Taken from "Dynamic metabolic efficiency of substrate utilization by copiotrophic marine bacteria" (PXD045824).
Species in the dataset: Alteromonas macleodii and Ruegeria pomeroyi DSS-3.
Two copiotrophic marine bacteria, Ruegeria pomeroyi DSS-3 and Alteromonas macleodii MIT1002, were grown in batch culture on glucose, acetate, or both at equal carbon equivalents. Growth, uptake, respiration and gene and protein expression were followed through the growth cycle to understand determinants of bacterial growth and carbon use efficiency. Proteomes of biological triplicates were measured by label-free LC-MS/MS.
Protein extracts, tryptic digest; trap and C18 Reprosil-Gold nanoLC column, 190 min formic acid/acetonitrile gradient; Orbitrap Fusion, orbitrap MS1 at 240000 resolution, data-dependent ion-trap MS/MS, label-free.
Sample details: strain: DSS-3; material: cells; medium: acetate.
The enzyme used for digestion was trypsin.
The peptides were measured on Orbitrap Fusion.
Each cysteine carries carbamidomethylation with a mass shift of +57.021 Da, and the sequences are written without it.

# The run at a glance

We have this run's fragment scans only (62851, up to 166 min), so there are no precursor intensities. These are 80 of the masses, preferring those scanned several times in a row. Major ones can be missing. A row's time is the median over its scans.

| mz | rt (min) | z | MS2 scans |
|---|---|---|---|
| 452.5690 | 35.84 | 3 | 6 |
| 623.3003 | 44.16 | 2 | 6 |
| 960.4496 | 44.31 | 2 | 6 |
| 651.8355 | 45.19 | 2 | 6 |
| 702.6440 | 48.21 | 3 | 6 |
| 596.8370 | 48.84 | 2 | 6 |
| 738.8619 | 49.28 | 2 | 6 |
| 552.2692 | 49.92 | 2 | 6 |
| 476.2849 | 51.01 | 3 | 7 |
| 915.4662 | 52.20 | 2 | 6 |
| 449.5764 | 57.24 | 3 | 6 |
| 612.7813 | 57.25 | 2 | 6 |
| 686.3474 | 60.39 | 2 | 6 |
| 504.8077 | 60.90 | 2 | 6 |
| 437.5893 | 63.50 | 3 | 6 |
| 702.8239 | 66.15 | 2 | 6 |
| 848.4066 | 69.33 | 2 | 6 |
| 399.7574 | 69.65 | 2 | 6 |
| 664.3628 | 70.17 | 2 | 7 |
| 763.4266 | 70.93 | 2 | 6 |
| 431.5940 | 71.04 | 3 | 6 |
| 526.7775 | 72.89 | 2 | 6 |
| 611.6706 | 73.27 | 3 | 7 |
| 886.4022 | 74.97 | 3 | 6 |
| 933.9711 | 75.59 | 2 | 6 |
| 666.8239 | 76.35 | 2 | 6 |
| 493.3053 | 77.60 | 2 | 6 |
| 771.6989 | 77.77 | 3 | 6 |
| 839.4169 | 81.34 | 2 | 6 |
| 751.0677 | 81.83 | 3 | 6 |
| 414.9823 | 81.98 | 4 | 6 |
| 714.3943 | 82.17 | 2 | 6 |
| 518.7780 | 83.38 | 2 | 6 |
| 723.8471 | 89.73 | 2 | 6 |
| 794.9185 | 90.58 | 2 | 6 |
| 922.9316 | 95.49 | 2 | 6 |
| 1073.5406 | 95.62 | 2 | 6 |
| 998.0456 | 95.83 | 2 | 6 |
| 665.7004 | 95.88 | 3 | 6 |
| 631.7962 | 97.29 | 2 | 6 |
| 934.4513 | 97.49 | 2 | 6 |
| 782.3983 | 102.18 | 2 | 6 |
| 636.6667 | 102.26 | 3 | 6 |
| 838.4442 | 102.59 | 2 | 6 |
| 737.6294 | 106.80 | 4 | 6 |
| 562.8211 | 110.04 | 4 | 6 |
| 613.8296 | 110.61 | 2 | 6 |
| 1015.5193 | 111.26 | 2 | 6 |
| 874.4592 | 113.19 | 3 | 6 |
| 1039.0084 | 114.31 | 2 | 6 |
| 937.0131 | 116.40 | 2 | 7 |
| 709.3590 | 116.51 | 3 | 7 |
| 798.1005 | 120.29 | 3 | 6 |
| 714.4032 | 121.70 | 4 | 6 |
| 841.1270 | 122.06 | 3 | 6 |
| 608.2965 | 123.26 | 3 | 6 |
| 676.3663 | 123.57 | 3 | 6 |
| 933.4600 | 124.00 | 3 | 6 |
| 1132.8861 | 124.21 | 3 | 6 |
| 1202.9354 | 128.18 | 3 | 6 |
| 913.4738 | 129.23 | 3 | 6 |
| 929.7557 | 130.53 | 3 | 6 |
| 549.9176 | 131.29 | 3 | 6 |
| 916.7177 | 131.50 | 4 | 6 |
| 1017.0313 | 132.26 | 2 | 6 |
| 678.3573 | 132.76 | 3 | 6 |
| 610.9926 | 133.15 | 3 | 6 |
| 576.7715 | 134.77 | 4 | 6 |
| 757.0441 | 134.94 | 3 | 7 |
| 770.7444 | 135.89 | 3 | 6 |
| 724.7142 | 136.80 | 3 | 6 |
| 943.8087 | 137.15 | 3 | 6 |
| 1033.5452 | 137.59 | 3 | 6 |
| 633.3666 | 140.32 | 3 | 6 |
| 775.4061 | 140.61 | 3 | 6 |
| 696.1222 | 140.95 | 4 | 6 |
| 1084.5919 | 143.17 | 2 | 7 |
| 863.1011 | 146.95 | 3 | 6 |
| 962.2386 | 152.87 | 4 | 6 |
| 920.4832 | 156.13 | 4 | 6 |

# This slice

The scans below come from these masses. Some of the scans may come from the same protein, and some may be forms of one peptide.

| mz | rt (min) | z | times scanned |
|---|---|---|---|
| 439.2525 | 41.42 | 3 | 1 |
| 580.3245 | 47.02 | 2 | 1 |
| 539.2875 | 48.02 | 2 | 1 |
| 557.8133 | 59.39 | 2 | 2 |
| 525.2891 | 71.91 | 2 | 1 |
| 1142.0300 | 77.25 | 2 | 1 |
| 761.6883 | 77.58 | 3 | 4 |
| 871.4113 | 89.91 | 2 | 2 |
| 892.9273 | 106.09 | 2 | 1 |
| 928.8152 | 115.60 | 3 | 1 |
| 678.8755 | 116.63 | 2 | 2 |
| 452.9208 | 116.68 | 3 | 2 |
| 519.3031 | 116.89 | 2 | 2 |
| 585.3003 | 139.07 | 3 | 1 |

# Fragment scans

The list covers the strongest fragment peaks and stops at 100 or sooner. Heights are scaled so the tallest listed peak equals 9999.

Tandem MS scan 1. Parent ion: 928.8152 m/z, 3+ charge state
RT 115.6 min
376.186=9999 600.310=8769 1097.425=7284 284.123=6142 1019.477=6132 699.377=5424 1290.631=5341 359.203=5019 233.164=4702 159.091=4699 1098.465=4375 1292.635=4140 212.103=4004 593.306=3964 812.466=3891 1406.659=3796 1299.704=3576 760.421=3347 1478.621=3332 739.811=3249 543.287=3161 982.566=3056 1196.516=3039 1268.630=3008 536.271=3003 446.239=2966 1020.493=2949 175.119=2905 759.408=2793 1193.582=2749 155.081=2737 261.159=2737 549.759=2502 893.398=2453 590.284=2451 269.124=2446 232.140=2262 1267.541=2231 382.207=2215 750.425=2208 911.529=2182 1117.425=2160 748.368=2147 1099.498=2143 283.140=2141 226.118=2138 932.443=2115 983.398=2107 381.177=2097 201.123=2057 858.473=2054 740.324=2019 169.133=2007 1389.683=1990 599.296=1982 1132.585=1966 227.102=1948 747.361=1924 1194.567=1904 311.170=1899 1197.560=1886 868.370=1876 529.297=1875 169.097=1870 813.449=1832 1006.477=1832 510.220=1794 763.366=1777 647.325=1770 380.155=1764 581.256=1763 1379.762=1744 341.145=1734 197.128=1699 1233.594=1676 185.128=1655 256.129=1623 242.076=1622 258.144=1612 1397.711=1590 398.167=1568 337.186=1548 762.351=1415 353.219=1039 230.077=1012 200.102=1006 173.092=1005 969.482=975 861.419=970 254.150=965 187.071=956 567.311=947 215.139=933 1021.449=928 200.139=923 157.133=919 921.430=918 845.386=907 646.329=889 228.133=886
Leading candidate: GPDILHDCTIAVNPGEIAVIVGPNGAGK
Assignment confidence: 90%
What each peak is: 600.310 y7 | 699.377 y8 | 1292.635 b12 | 812.466 y9 | 1406.659 b13 | 543.287 y6 | 982.566 y11 | 446.239 y5 | 1193.582 b11 | 155.081 b2 | 911.529 y10 | 748.368 b7 | 258.144 y3-NH3 | 845.386 b16++

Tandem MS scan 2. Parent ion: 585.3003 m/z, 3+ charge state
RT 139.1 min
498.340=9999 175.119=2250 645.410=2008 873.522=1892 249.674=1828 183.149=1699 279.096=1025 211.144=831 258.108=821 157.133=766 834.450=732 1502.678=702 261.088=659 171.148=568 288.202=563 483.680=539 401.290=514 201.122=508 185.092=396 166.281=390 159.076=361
Leading candidate: ETMEQVYDLFPILR
Assignment confidence: 90%
What each peak is: 498.340 y4 | 175.119 y1 | 645.410 y5 | 873.522 y7 | 249.674 y4++ | 183.149 int. PI-CO | 279.096 int. YD | 211.144 int. PI | 258.108 int. EQ | 261.088 int. ME | 288.202 y2 | 401.290 y3

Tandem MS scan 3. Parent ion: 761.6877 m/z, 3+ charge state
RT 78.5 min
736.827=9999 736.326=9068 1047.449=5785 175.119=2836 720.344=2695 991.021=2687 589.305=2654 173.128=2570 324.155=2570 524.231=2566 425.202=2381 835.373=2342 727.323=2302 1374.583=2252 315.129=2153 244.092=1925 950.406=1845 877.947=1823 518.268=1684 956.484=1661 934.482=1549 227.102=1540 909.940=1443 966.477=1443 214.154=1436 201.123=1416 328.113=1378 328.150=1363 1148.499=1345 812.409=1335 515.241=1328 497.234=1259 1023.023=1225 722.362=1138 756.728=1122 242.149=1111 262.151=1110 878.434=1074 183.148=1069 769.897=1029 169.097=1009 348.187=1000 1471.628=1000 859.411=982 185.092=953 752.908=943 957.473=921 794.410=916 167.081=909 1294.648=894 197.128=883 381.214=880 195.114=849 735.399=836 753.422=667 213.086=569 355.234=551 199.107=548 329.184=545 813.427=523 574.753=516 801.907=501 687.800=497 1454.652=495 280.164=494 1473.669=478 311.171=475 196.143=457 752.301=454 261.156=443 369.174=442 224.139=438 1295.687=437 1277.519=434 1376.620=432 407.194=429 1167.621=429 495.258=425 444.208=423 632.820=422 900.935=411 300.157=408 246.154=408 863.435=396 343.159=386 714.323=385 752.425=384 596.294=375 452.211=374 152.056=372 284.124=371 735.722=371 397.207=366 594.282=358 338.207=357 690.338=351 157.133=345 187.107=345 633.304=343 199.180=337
Leading candidate: TVQDAPSLPPETPDDMASNAAR
Assignment confidence: 99%
What each peak is: 736.827 y14++ isotope | 736.326 y14++ | 1047.449 y10 | 175.119 y1 | 720.344 y7 | 589.305 y6 | 173.128 a2 | 324.155 int. PPE | 524.231 y10++ | 425.202 int. PPET | 835.373 y8 | 727.323 y14-H2O++ | 1374.583 y13 | 315.129 int. QDA | 244.092 int. QD | 950.406 y9 | 518.268 y5 | 227.102 int. PE | 201.123 b2 | 328.113 int. PDD | 328.150 int. PET | 1148.499 y11 | 812.409 b8 | 515.241 b5 | 497.234 b5-H2O | 169.097 int. AP | 1471.628 y14 | 185.092 int. PS | 794.410 b8-H2O | 167.081 int. PS-H2O | 195.114 int. PP | 213.086 int. PD | 199.107 int. TP | 329.184 b3 | 574.753 y11++ | 687.800 y13++ | 311.171 b3-H2O | 1277.519 y12 | 444.208 b4 | 246.154 y2 | 343.159 int. VQD | 284.124 int. DAP | 594.282 b6-H2O

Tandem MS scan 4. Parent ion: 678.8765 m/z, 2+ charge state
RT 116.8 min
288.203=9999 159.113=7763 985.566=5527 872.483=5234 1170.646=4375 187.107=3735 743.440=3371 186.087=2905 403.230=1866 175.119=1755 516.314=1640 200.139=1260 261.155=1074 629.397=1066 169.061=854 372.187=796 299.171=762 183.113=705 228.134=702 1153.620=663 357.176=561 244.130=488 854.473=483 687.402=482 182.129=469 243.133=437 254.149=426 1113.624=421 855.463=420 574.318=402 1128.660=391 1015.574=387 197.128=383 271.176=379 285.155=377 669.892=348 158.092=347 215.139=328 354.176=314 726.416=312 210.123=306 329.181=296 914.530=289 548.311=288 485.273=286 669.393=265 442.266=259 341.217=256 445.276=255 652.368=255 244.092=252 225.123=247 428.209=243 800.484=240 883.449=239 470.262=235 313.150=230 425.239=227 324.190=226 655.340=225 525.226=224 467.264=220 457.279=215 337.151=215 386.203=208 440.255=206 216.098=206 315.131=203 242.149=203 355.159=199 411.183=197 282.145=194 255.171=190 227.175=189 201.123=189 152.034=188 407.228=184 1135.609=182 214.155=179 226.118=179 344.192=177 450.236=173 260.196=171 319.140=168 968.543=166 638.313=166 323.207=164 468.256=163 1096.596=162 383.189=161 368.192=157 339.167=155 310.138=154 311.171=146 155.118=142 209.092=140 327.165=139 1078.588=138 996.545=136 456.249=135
Leading candidate: SVGQLENLLDIR
Assignment confidence: 99%
What each peak is: 288.203 y2 | 159.113 a2 | 985.566 y8 | 872.483 y7 | 1170.646 y10 | 187.107 b2 | 743.440 y6 | 186.087 int. GQ | 403.230 y3 | 175.119 y1 | 516.314 y4 | 629.397 y5 | 372.187 b4 | 299.171 int. GQL | 1153.620 y10-NH3 | 357.176 int. LEN | 244.130 b3 | 854.473 y7-H2O | 243.133 int. LE | 1113.624 y9 | 855.463 y7-NH3 | 271.176 y2-NH3 | 285.155 int. VGQ | 158.092 y1-NH3 | 215.139 int. LE-CO | 354.176 b4-H2O | 726.416 y6-NH3 | 548.311 y9-H2O++ | 485.273 b5 | 244.092 int. EN | 225.123 int. LE-H2O | 470.262 int. LENL | 467.264 b5-H2O | 457.279 a5 | 386.203 y3-NH3 | 216.098 int. EN-CO | 242.149 int. QL | 355.159 b4-NH3 | 227.175 int. LL | 214.155 int. QL-CO | 226.118 b3-H2O | 344.192 a4 | 968.543 y8-NH3 | 1096.596 y9-NH3 | 339.167 int. LEN-H2O
Looks chimeric with: QVLTNLIENAIK, 2+, precursor 678.40. Ions: 228.134 b2 | 260.196 y2 | 341.217 b3 | 442.266 b4 | 445.276 y4 | 574.318 y5 | 669.393 b6 | 687.402 y6 | 800.484 y7 | 914.530 y8 | 1015.574 y9 | 1128.660 y10

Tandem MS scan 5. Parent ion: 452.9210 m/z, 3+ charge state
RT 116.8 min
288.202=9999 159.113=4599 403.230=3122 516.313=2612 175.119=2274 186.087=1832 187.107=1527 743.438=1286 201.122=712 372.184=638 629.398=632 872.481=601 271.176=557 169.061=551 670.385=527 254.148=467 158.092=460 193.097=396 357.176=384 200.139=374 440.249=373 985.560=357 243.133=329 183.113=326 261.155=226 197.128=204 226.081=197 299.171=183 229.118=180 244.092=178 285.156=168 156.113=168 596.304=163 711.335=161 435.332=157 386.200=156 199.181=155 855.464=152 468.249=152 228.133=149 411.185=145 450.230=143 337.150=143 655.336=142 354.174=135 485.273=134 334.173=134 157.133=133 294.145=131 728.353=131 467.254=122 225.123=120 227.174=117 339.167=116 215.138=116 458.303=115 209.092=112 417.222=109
Same neutral mass as scan 4, at another charge and at about the same time. Shared peaks include that scan's y1, y2, y3, y4, y5, y6, y7 and y8.
Leading candidate: SVGQLENLLDIR
Assignment confidence: 99%
What each peak is: 288.202 y2 | 159.113 a2 | 403.230 y3 | 516.313 y4 | 175.119 y1 | 186.087 int. GQ | 187.107 b2 | 743.438 y6 | 201.122 int. LD-CO | 372.184 b4 | 629.398 y5 | 872.481 y7 | 271.176 y2-NH3 | 158.092 y1-NH3 | 357.176 int. LEN | 200.139 int. NL-CO | 985.560 y8 | 243.133 int. LE | 226.081 int. EN-H2O | 299.171 int. GQL | 229.118 int. LD | 244.092 int. EN | 285.156 int. VGQ | 596.304 b6-H2O | 711.335 b7-NH3 | 386.200 y3-NH3 | 199.181 int. LL-CO | 855.464 y7-NH3 | 468.249 b5-NH3 | 228.133 int. NL | 354.174 b4-H2O | 485.273 b5 | 728.353 b7 | 225.123 int. LE-H2O | 227.174 int. LL | 339.167 int. LEN-H2O | 215.138 int. LE-CO

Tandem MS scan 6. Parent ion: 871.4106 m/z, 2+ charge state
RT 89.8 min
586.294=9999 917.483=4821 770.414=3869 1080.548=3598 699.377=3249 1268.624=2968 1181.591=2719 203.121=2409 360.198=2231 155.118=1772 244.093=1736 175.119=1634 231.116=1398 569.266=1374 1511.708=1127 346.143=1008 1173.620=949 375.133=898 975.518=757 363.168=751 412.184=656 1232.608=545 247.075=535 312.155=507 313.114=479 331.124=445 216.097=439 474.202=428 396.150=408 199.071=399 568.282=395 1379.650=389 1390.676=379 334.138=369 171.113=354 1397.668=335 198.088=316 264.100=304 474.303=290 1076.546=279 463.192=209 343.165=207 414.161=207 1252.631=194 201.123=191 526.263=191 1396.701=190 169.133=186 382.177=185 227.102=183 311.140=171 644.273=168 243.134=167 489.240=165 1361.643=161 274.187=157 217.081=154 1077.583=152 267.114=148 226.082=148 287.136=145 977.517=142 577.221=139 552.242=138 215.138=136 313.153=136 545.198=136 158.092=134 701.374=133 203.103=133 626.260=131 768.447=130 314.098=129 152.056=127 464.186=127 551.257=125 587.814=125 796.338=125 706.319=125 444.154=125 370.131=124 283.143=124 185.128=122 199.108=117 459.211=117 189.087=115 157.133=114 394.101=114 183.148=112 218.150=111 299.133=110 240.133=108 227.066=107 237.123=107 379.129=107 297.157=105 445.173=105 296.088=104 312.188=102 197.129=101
Leading candidate: VMDQSTYFALPEGQR
Assignment confidence: 99%
What each peak is: 586.294 y5 | 917.483 y8 | 770.414 y7 | 1080.548 y9 | 699.377 y6 | 1268.624 y11 | 1181.591 y10 | 203.121 a2 | 360.198 y3 | 244.093 int. DQ | 175.119 y1 | 231.116 b2 | 569.266 y5-NH3 | 1511.708 y13 | 346.143 b3 | 375.133 int. MDQ | 412.184 int. TYF | 247.075 int. MD | 313.114 int. DQS-H2O | 331.124 int. DQS | 216.097 int. QS | 474.202 b4 | 568.282 y5-H2O | 1379.650 y12-NH3 | 198.088 int. QS-H2O | 382.177 int. YFA | 227.102 int. PE | 311.140 int. YF | 644.273 b6-H2O | 489.240 y4 | 158.092 y1-NH3 | 283.143 int. YF-CO | 185.128 int. AL | 199.108 int. PE-CO | 189.087 int. ST | 157.133 int. AL-CO

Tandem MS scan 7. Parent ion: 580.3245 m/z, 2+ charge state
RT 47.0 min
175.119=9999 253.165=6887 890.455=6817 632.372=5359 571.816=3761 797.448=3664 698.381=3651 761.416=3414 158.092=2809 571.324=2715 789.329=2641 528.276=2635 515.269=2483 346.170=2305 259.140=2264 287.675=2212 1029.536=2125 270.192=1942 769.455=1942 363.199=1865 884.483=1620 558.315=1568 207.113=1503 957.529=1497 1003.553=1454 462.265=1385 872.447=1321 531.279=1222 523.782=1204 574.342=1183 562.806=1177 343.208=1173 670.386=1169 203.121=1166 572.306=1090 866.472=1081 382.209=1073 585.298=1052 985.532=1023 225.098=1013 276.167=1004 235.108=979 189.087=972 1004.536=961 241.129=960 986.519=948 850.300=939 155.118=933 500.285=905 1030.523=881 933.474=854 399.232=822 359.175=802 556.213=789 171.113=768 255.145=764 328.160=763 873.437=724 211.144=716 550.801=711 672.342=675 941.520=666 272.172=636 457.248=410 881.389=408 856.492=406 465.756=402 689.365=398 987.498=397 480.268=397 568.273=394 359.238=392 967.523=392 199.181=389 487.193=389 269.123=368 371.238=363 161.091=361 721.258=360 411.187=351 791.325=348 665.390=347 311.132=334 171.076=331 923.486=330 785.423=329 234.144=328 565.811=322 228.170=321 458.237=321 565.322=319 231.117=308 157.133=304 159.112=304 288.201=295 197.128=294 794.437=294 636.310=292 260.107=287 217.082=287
Leading candidate: LREEGLVSTR
Assignment confidence: 99%
What each peak is: 175.119 y1 | 253.165 b2-NH3 | 890.455 y8 | 632.372 y6 | 571.816 prec-NH3++ | 797.448 b7 | 698.381 b6 | 761.416 y7 | 158.092 y1-NH3 | 571.324 prec-H2O++ | 528.276 b4 | 515.269 y9-NH3++ | 346.170 y3-NH3 | 259.140 y2-NH3 | 1029.536 y9-NH3 | 270.192 b2 | 769.455 a7 | 363.199 y3 | 884.483 b8 | 957.529 a9 | 462.265 y4 | 872.447 y8-H2O | 523.782 y9++ | 670.386 a6 | 866.472 b8-H2O | 382.209 b3-NH3 | 585.298 b5 | 985.532 b9 | 276.167 y2 | 189.087 int. ST | 500.285 a4 | 399.232 b3 | 171.113 int. GL | 873.437 y8-NH3 | 856.492 a8 | 568.273 b5-NH3 | 967.523 b9-H2O | 371.238 a3 | 161.091 int. ST-CO | 171.076 int. ST-H2O
Looks chimeric with: SHFDSM[+15.9949]EVGCNDAPR, 3+, precursor 579.90. Ions: 225.098 b2 | 272.172 y2 | 343.208 y3 | 458.237 y4 | 487.193 b4 | 721.258 b6 | 789.329 y7 | 850.300 b7

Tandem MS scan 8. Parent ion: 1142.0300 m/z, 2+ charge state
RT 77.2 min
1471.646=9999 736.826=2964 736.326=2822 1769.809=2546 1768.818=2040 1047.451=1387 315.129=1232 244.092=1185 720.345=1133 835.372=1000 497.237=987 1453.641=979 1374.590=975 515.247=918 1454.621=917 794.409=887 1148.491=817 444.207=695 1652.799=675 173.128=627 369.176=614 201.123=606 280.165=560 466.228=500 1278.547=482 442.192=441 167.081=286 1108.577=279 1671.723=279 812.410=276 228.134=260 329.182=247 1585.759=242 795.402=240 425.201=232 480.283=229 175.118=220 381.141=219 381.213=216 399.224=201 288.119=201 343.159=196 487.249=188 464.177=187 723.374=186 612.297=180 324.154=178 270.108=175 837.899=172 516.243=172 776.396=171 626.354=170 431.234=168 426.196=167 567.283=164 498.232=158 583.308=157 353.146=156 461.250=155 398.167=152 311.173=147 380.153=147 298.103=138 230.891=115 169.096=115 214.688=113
The same neutral mass as scan 3, at another charge. Shared peaks include that scan's y1, y7, y8, y10, y11, y13, y14 and y14++.
Leading candidate: TVQDAPSLPPETPDDMASNAAR
Assignment confidence: 99%
What each peak is: 1471.646 y14 | 736.826 y14++ isotope | 736.326 y14++ | 1769.809 y17 isotope | 1768.818 y17 | 1047.451 y10 | 315.129 int. QDA | 244.092 int. QD | 720.345 y7 | 835.372 y8 | 497.237 b5-H2O | 1453.641 y14-H2O | 1374.590 y13 | 515.247 b5 | 1454.621 y14-NH3 | 794.409 b8-H2O | 1148.491 y11 | 444.207 b4 | 173.128 a2 | 201.123 b2 | 812.410 b8 | 228.134 int. VQ | 329.182 b3 | 425.201 int. PPET | 175.118 y1 | 343.159 int. VQD | 487.249 a5 | 612.297 b6 | 324.154 int. PPE | 431.234 y4 | 426.196 b4-H2O | 311.173 b3-H2O | 169.096 int. AP

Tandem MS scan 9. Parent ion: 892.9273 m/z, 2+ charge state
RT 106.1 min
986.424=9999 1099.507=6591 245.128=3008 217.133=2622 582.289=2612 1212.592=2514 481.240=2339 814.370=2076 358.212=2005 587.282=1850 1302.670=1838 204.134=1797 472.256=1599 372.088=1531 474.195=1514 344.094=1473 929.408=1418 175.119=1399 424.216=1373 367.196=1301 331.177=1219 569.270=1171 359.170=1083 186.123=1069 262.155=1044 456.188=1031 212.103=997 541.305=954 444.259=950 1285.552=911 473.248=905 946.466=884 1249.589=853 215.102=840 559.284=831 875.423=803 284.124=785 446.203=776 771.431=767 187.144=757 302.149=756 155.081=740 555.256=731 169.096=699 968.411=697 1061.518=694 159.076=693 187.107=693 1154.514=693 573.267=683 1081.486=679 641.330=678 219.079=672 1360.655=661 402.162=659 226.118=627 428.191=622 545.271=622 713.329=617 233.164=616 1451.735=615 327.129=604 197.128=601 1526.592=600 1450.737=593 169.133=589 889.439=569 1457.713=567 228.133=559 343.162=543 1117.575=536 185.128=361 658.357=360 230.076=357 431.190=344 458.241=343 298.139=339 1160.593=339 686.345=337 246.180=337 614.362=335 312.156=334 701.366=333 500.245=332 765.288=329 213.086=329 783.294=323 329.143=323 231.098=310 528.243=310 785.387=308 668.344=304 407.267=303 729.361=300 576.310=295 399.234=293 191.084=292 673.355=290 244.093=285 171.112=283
Leading candidate: VDGGPFLIGDTMTGGYGK
Assignment confidence: 99%
What each peak is: 986.424 y10 | 1099.507 y11 | 582.289 y6 | 1212.592 y12 | 481.240 y5 | 814.370 y8 | 358.212 int. PFL | 204.134 y2 | 929.408 y9 | 424.216 y4 | 367.196 y3 | 359.170 int. GGPF | 186.123 y2-H2O | 212.103 int. GGP | 215.102 b2 | 302.149 int. GPF | 555.256 b6-H2O | 968.411 y10-H2O | 187.107 a2 | 573.267 b6 | 1081.486 y11-H2O | 545.271 a6 | 713.329 y7 | 327.129 int. DGGP | 658.357 a7 | 230.076 int. DGG | 686.345 b7 | 329.143 b4 | 668.344 b7-H2O

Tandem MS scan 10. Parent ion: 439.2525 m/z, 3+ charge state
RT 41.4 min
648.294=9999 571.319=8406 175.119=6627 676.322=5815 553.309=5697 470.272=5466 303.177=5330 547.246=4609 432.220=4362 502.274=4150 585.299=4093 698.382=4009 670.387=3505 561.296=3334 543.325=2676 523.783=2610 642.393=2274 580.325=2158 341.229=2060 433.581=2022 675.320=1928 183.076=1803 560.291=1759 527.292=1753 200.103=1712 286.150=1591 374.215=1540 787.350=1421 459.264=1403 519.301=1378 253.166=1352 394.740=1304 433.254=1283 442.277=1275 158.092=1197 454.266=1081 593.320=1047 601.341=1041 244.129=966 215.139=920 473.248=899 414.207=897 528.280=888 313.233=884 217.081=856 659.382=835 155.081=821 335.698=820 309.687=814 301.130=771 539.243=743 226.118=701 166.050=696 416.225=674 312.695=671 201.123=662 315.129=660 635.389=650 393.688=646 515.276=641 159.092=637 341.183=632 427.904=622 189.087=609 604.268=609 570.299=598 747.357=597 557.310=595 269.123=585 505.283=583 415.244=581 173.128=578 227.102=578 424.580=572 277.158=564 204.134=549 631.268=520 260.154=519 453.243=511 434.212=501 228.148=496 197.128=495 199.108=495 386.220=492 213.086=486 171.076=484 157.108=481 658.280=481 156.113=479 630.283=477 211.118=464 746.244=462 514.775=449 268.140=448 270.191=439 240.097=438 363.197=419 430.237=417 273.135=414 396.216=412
Compared with scan 7, this peptide measures about 156.10 Da heavier. Shared peaks include scan 7's b2, b4, b5, b6 and y1. Shifted by that mass: scan 7's y3 to 519.301 (y4 here).
Leading candidate: LREEGLVSTRR
Assignment confidence: 99%
What each peak is: 571.319 b10++ | 175.119 y1 | 502.274 y4-NH3 | 585.299 b5 | 698.382 b6 | 523.783 y9++ | 433.581 prec-NH3+++ | 459.264 y8++ | 519.301 y4 | 253.166 b2-NH3 | 394.740 y7++ | 433.254 prec-H2O+++ | 158.092 y1-NH3 | 593.320 y10-NH3++ | 601.341 y5-NH3 | 528.280 b4 | 309.687 y5++ | 341.183 b6-NH3++ | 415.244 y3-NH3 | 260.154 y4++ | 157.108 y1-H2O | 514.775 y9-H2O++ | 270.191 b2
Looks chimeric with: RALETVTDEQR, 3+, precursor 439.90. Ions: 228.148 b2 | 303.177 y2 | 341.229 b3 | 432.220 y3 | 470.272 b4 | 547.246 y4 | 648.294 y5 | 670.387 b6

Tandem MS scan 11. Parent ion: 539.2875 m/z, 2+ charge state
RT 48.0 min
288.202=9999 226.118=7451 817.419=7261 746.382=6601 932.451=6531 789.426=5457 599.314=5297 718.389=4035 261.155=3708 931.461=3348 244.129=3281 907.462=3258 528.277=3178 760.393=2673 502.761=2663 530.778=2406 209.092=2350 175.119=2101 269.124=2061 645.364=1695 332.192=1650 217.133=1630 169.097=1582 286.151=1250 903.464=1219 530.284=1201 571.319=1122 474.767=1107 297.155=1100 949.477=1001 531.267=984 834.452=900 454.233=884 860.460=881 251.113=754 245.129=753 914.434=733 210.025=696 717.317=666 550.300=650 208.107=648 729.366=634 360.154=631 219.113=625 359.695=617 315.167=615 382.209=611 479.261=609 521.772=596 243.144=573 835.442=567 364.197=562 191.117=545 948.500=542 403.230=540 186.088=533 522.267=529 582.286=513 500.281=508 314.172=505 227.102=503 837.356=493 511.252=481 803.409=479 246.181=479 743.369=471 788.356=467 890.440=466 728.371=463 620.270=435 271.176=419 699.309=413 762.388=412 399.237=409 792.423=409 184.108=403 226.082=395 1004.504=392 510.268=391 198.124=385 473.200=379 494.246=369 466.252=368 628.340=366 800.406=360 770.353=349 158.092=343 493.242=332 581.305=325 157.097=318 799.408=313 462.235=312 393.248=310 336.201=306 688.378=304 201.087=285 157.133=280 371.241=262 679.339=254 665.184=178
Leading candidate: ERLEAFANK
Assignment confidence: 99%
What each peak is: 817.419 b7 | 746.382 b6 | 789.426 a7 | 599.314 b5 | 718.389 a6 | 261.155 y2 | 931.461 b8 | 244.129 y2-NH3 | 528.277 b4 | 530.778 prec-NH3++ | 269.124 b2-NH3 | 332.192 y3 | 286.151 b2 | 903.464 a8 | 530.284 prec-H2O++ | 571.319 a5 | 474.767 y8++ | 914.434 b8-NH3 | 550.300 y5 | 315.167 y3-NH3 | 382.209 b3-NH3 | 479.261 y4 | 243.144 y2-H2O | 582.286 b5-NH3 | 500.281 a4 | 314.172 int. LEA | 511.252 b4-NH3 | 728.371 b6-H2O | 399.237 b3 | 792.423 y7 | 510.268 b4-H2O | 466.252 y8-NH3++ | 581.305 b5-H2O | 799.408 b7-H2O | 462.235 y4-NH3 | 371.241 a3 | 679.339 y6
Looks chimeric with: APFDNKDLR, 2+, precursor 538.28. Ions: 169.097 b2 | 175.119 y1 | 288.202 y2 | 403.230 y3 | 645.364 y5 | 760.393 y6 | 788.356 b7 | 907.462 y7

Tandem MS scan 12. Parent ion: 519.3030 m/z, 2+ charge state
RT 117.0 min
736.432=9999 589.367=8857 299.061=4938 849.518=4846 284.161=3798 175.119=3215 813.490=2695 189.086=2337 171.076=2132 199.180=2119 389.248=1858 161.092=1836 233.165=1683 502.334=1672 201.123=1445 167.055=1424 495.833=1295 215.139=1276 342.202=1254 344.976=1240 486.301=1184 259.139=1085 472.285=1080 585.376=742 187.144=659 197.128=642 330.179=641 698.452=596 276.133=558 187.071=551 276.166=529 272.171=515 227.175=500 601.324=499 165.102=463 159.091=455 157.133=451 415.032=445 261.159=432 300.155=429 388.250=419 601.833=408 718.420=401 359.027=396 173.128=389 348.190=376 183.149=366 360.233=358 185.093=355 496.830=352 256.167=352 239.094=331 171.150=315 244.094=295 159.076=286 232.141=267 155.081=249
Leading candidate: STLFSLLTR
Assignment confidence: 99%
What each peak is: 736.432 y6 | 589.367 y5 | 849.518 y7 | 284.161 b3-H2O | 175.119 y1 | 189.086 b2 | 171.076 b2-H2O | 199.180 int. LL-CO | 389.248 y3 | 161.092 a2 | 233.165 int. LF-CO | 502.334 y4 | 201.123 int. SL | 215.139 int. TL | 259.139 y2-NH3 | 187.144 int. TL-CO | 197.128 int. TL-H2O | 330.179 int. LFS-H2O | 276.166 y2 | 227.175 int. LL | 261.159 int. LF | 718.420 y6-H2O | 173.128 int. SL-CO | 348.190 int. LFS

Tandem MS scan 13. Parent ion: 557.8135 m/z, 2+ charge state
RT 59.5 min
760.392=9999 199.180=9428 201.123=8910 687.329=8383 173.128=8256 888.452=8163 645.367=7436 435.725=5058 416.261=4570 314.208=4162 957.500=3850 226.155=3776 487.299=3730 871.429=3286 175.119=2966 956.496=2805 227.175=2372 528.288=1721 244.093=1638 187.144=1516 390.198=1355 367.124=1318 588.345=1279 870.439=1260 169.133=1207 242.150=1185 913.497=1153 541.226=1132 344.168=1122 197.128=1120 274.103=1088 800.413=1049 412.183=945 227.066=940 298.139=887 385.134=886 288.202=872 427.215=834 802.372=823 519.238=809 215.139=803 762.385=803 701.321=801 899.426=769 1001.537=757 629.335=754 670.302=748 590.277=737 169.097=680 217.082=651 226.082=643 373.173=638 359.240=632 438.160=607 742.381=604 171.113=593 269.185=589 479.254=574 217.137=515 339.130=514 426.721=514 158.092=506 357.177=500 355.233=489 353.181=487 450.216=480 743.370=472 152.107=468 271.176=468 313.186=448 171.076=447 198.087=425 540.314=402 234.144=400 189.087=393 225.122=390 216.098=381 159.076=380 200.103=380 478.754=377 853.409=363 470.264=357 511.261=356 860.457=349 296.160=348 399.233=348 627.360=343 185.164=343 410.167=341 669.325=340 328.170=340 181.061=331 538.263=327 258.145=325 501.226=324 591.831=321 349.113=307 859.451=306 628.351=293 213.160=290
Leading candidate: LLQDGTAGALR
Assignment confidence: 99%
What each peak is: 760.392 y8 | 199.180 a2 | 888.452 y9 | 645.367 y7 | 435.725 y9-H2O++ | 416.261 y4 | 487.299 y5 | 871.429 y9-NH3 | 175.119 y1 | 227.175 b2 | 244.093 int. QD | 588.345 y6 | 870.439 y9-H2O | 242.150 int. LQ | 274.103 int. DGT | 288.202 y2 | 1001.537 y10 | 359.240 y3 | 742.381 y8-H2O | 158.092 y1-NH3 | 357.177 int. LQD | 355.233 b3 | 743.370 y8-NH3 | 271.176 y2-NH3 | 313.186 int. AGAL | 216.098 int. QD-CO | 159.076 int. GT | 200.103 int. AGA | 470.264 b4 | 399.233 y4-NH3 | 627.360 y7-H2O

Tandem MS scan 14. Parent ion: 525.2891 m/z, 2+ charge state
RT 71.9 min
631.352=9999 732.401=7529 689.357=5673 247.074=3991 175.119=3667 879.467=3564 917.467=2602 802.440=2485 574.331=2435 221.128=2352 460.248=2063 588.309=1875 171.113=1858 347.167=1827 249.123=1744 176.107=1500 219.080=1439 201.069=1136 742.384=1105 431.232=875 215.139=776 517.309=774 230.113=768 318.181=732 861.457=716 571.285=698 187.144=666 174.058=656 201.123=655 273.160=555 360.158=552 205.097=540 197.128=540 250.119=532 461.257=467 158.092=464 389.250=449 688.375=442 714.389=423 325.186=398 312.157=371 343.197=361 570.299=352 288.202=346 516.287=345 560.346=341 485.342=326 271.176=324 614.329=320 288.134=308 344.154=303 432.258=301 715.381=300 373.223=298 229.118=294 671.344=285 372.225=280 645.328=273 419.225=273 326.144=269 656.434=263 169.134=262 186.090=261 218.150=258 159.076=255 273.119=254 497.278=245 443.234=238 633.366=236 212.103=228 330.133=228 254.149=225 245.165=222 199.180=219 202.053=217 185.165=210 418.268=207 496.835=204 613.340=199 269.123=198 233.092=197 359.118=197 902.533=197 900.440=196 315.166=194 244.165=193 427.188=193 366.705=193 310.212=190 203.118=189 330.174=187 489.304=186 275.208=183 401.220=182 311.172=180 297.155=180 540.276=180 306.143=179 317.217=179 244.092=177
Leading candidate: GIFTGGGATIR
Assignment confidence: 99%
What each peak is: 631.352 y7 | 732.401 y8 | 175.119 y1 | 879.467 y9 | 574.331 y6 | 221.128 int. FT-CO | 171.113 b2 | 249.123 int. FT | 431.232 y9-H2O++ | 215.139 int. TI | 517.309 y5 | 230.113 int. GAT | 318.181 b3 | 861.457 y9-H2O | 187.144 int. TI-CO | 197.128 int. TI-H2O | 158.092 y1-NH3 | 389.250 y3 | 714.389 y8-H2O | 343.197 int. GATI | 288.202 y2 | 516.287 prec-H2O++ | 271.176 y2-NH3 | 614.329 y7-NH3 | 288.134 int. FTG-H2O | 372.225 y3-NH3 | 419.225 b4 | 159.076 int. TG | 273.119 int. TGGG | 212.103 int. GAT-H2O | 613.340 y7-H2O | 366.705 y8++ | 401.220 b4-H2O | 306.143 int. FTG

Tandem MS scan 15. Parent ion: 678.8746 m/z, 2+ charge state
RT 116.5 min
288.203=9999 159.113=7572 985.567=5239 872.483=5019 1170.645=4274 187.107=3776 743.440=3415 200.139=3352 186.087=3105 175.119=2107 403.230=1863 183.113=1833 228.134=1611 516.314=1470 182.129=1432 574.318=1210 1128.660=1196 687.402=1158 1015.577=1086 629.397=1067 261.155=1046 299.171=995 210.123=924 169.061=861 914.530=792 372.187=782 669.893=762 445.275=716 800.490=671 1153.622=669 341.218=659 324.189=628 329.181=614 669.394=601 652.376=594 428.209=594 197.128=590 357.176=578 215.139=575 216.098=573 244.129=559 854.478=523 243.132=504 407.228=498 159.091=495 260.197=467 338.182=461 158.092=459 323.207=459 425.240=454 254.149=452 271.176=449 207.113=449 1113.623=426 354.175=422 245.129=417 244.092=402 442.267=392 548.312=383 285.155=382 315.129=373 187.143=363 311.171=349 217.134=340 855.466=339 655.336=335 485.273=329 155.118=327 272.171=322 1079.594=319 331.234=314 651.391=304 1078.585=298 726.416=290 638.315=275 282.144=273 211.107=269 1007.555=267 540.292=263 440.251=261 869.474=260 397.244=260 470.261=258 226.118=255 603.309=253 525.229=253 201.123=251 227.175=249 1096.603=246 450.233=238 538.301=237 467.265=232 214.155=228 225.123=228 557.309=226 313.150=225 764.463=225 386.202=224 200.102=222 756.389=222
Same precursor as scan 4 and at about the same time. Shared peaks include scan 4's y3, y4, y5, y6, y7, y8, y9 and y10.
Leading candidate: SVGQLENLLDIR
Assignment confidence: 99%
What each peak is: 288.203 y2 | 159.113 a2 | 985.567 y8 | 872.483 y7 | 1170.645 y10 | 187.107 b2 | 743.440 y6 | 186.087 int. GQ | 175.119 y1 | 403.230 y3 | 516.314 y4 | 629.397 y5 | 299.171 int. GQL | 372.187 b4 | 1153.622 y10-NH3 | 357.176 int. LEN | 215.139 int. LE-CO | 216.098 int. EN-CO | 244.129 b3 | 854.478 y7-H2O | 243.132 int. LE | 158.092 y1-NH3 | 271.176 y2-NH3 | 1113.623 y9 | 354.175 b4-H2O | 244.092 int. EN | 548.312 y9-H2O++ | 285.155 int. VGQ | 485.273 b5 | 726.416 y6-NH3 | 470.261 int. LENL | 226.118 b3-H2O | 227.175 int. LL | 1096.603 y9-NH3 | 467.265 b5-H2O | 225.123 int. LE-H2O | 386.202 y3-NH3
Looks chimeric with: QVLTNLIENAIK, 2+, precursor 678.40. Ions: 228.134 b2 | 260.197 y2 | 331.234 y3 | 341.218 b3 | 442.267 b4 | 445.275 y4 | 574.318 y5 | 669.394 b6 | 687.402 y6 | 800.490 y7 | 914.530 y8 | 1015.577 y9 | 1128.660 y10

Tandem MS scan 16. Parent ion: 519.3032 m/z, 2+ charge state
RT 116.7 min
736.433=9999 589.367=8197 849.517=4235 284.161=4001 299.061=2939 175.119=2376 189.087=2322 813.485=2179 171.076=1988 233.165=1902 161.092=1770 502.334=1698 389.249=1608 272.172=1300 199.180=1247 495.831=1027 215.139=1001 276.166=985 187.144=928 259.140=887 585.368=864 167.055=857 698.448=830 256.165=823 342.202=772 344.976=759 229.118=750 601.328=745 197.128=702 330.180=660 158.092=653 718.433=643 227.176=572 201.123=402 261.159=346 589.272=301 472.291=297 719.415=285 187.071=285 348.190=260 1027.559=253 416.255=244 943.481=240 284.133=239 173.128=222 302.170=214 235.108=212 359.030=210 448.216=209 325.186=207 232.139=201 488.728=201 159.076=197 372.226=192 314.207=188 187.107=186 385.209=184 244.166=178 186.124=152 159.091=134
Same precursor as scan 12 and at about the same time. The peaks in common include that scan's b2, y1, y2, y3, y4, y5, y6 and y7.
Leading candidate: STLFSLLTR
Assignment confidence: 99%
What each peak is: 736.433 y6 | 589.367 y5 | 849.517 y7 | 284.161 b3-H2O | 175.119 y1 | 189.087 b2 | 171.076 b2-H2O | 233.165 int. LF-CO | 161.092 a2 | 502.334 y4 | 389.249 y3 | 199.180 int. LL-CO | 215.139 int. TL | 276.166 y2 | 187.144 int. TL-CO | 259.140 y2-NH3 | 197.128 int. TL-H2O | 330.180 int. LFS-H2O | 158.092 y1-NH3 | 227.176 int. LL | 201.123 int. SL | 261.159 int. LF | 719.415 y6-NH3 | 348.190 int. LFS | 416.255 y7-H2O++ | 173.128 int. SL-CO | 302.170 b3 | 235.108 int. FS | 372.226 y3-NH3 | 314.207 int. SLL

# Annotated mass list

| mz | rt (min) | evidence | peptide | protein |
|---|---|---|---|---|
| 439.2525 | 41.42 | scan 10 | LREEGLVSTRR | Transcriptional regulator, ArsR family (Q5LKF4) |
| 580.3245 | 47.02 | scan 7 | LREEGLVSTR | Transcriptional regulator, ArsR family (Q5LKF4) |
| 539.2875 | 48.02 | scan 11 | ERLEAFANK | dmdD |
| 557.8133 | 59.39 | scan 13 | LLQDGTAGALR | Efflux ABC transporter, ATP-binding protein (Q5LTA3) |
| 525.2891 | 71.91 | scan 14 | GIFTGGGATIR | dmdD |
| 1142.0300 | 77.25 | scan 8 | TVQDAPSLPPETPDDMASNAAR | Transcriptional regulator, ArsR family (Q5LKF4) |
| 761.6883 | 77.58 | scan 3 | TVQDAPSLPPETPDDMASNAAR | Transcriptional regulator, ArsR family (Q5LKF4) |
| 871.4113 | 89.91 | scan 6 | VMDQSTYFALPEGQR | dmdD |
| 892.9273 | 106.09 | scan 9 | VDGGPFLIGDTMTGGYGK | Branched-chain amino acid ABC transporter, ATP-binding protein (Q5LS33) |
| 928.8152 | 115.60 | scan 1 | GPDILHDCTIAVNPGEIAVIVGPNGAGK | Branched-chain amino acid ABC transporter, ATP-binding protein (Q5LS33) |
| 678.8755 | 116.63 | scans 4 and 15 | SVGQLENLLDIR | Transcriptional regulator, ArsR family (Q5LKF4) |
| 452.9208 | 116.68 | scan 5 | SVGQLENLLDIR | Transcriptional regulator, ArsR family (Q5LKF4) |
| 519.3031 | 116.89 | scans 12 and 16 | STLFSLLTR | Efflux ABC transporter, ATP-binding protein (Q5LTA3) |
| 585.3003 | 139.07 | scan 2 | ETMEQVYDLFPILR | Branched-chain amino acid ABC transporter, ATP-binding protein (Q5LS33) |

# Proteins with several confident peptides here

- Scans 1, 2 and 9: 3 peptides of Branched-chain amino acid ABC transporter, ATP-binding protein (SPO1937, Q5LS33). These scans cover residues 39-84 and 154-167 of its 276 residues.
- Scans 3, 4, 5, 7, 8, 10 and 15: 4 peptides of Transcriptional regulator, ArsR family (SPOA0427, Q5LKF4). These scans cover residues 2-23, 49-60 and 71-81 of its 110 residues.
- Scans 6, 11 and 14: 3 peptides of Methylthioacryloyl-CoA hydratase (dmdD, Q5LLW6). These scans cover residues 130-155 and 250-258 of its 267 residues.
- Scans 12, 13 and 16: 2 peptides of Efflux ABC transporter, ATP-binding protein (SPO1511, Q5LTA3). These scans cover residues 43-51 and 212-222 of its 243 residues.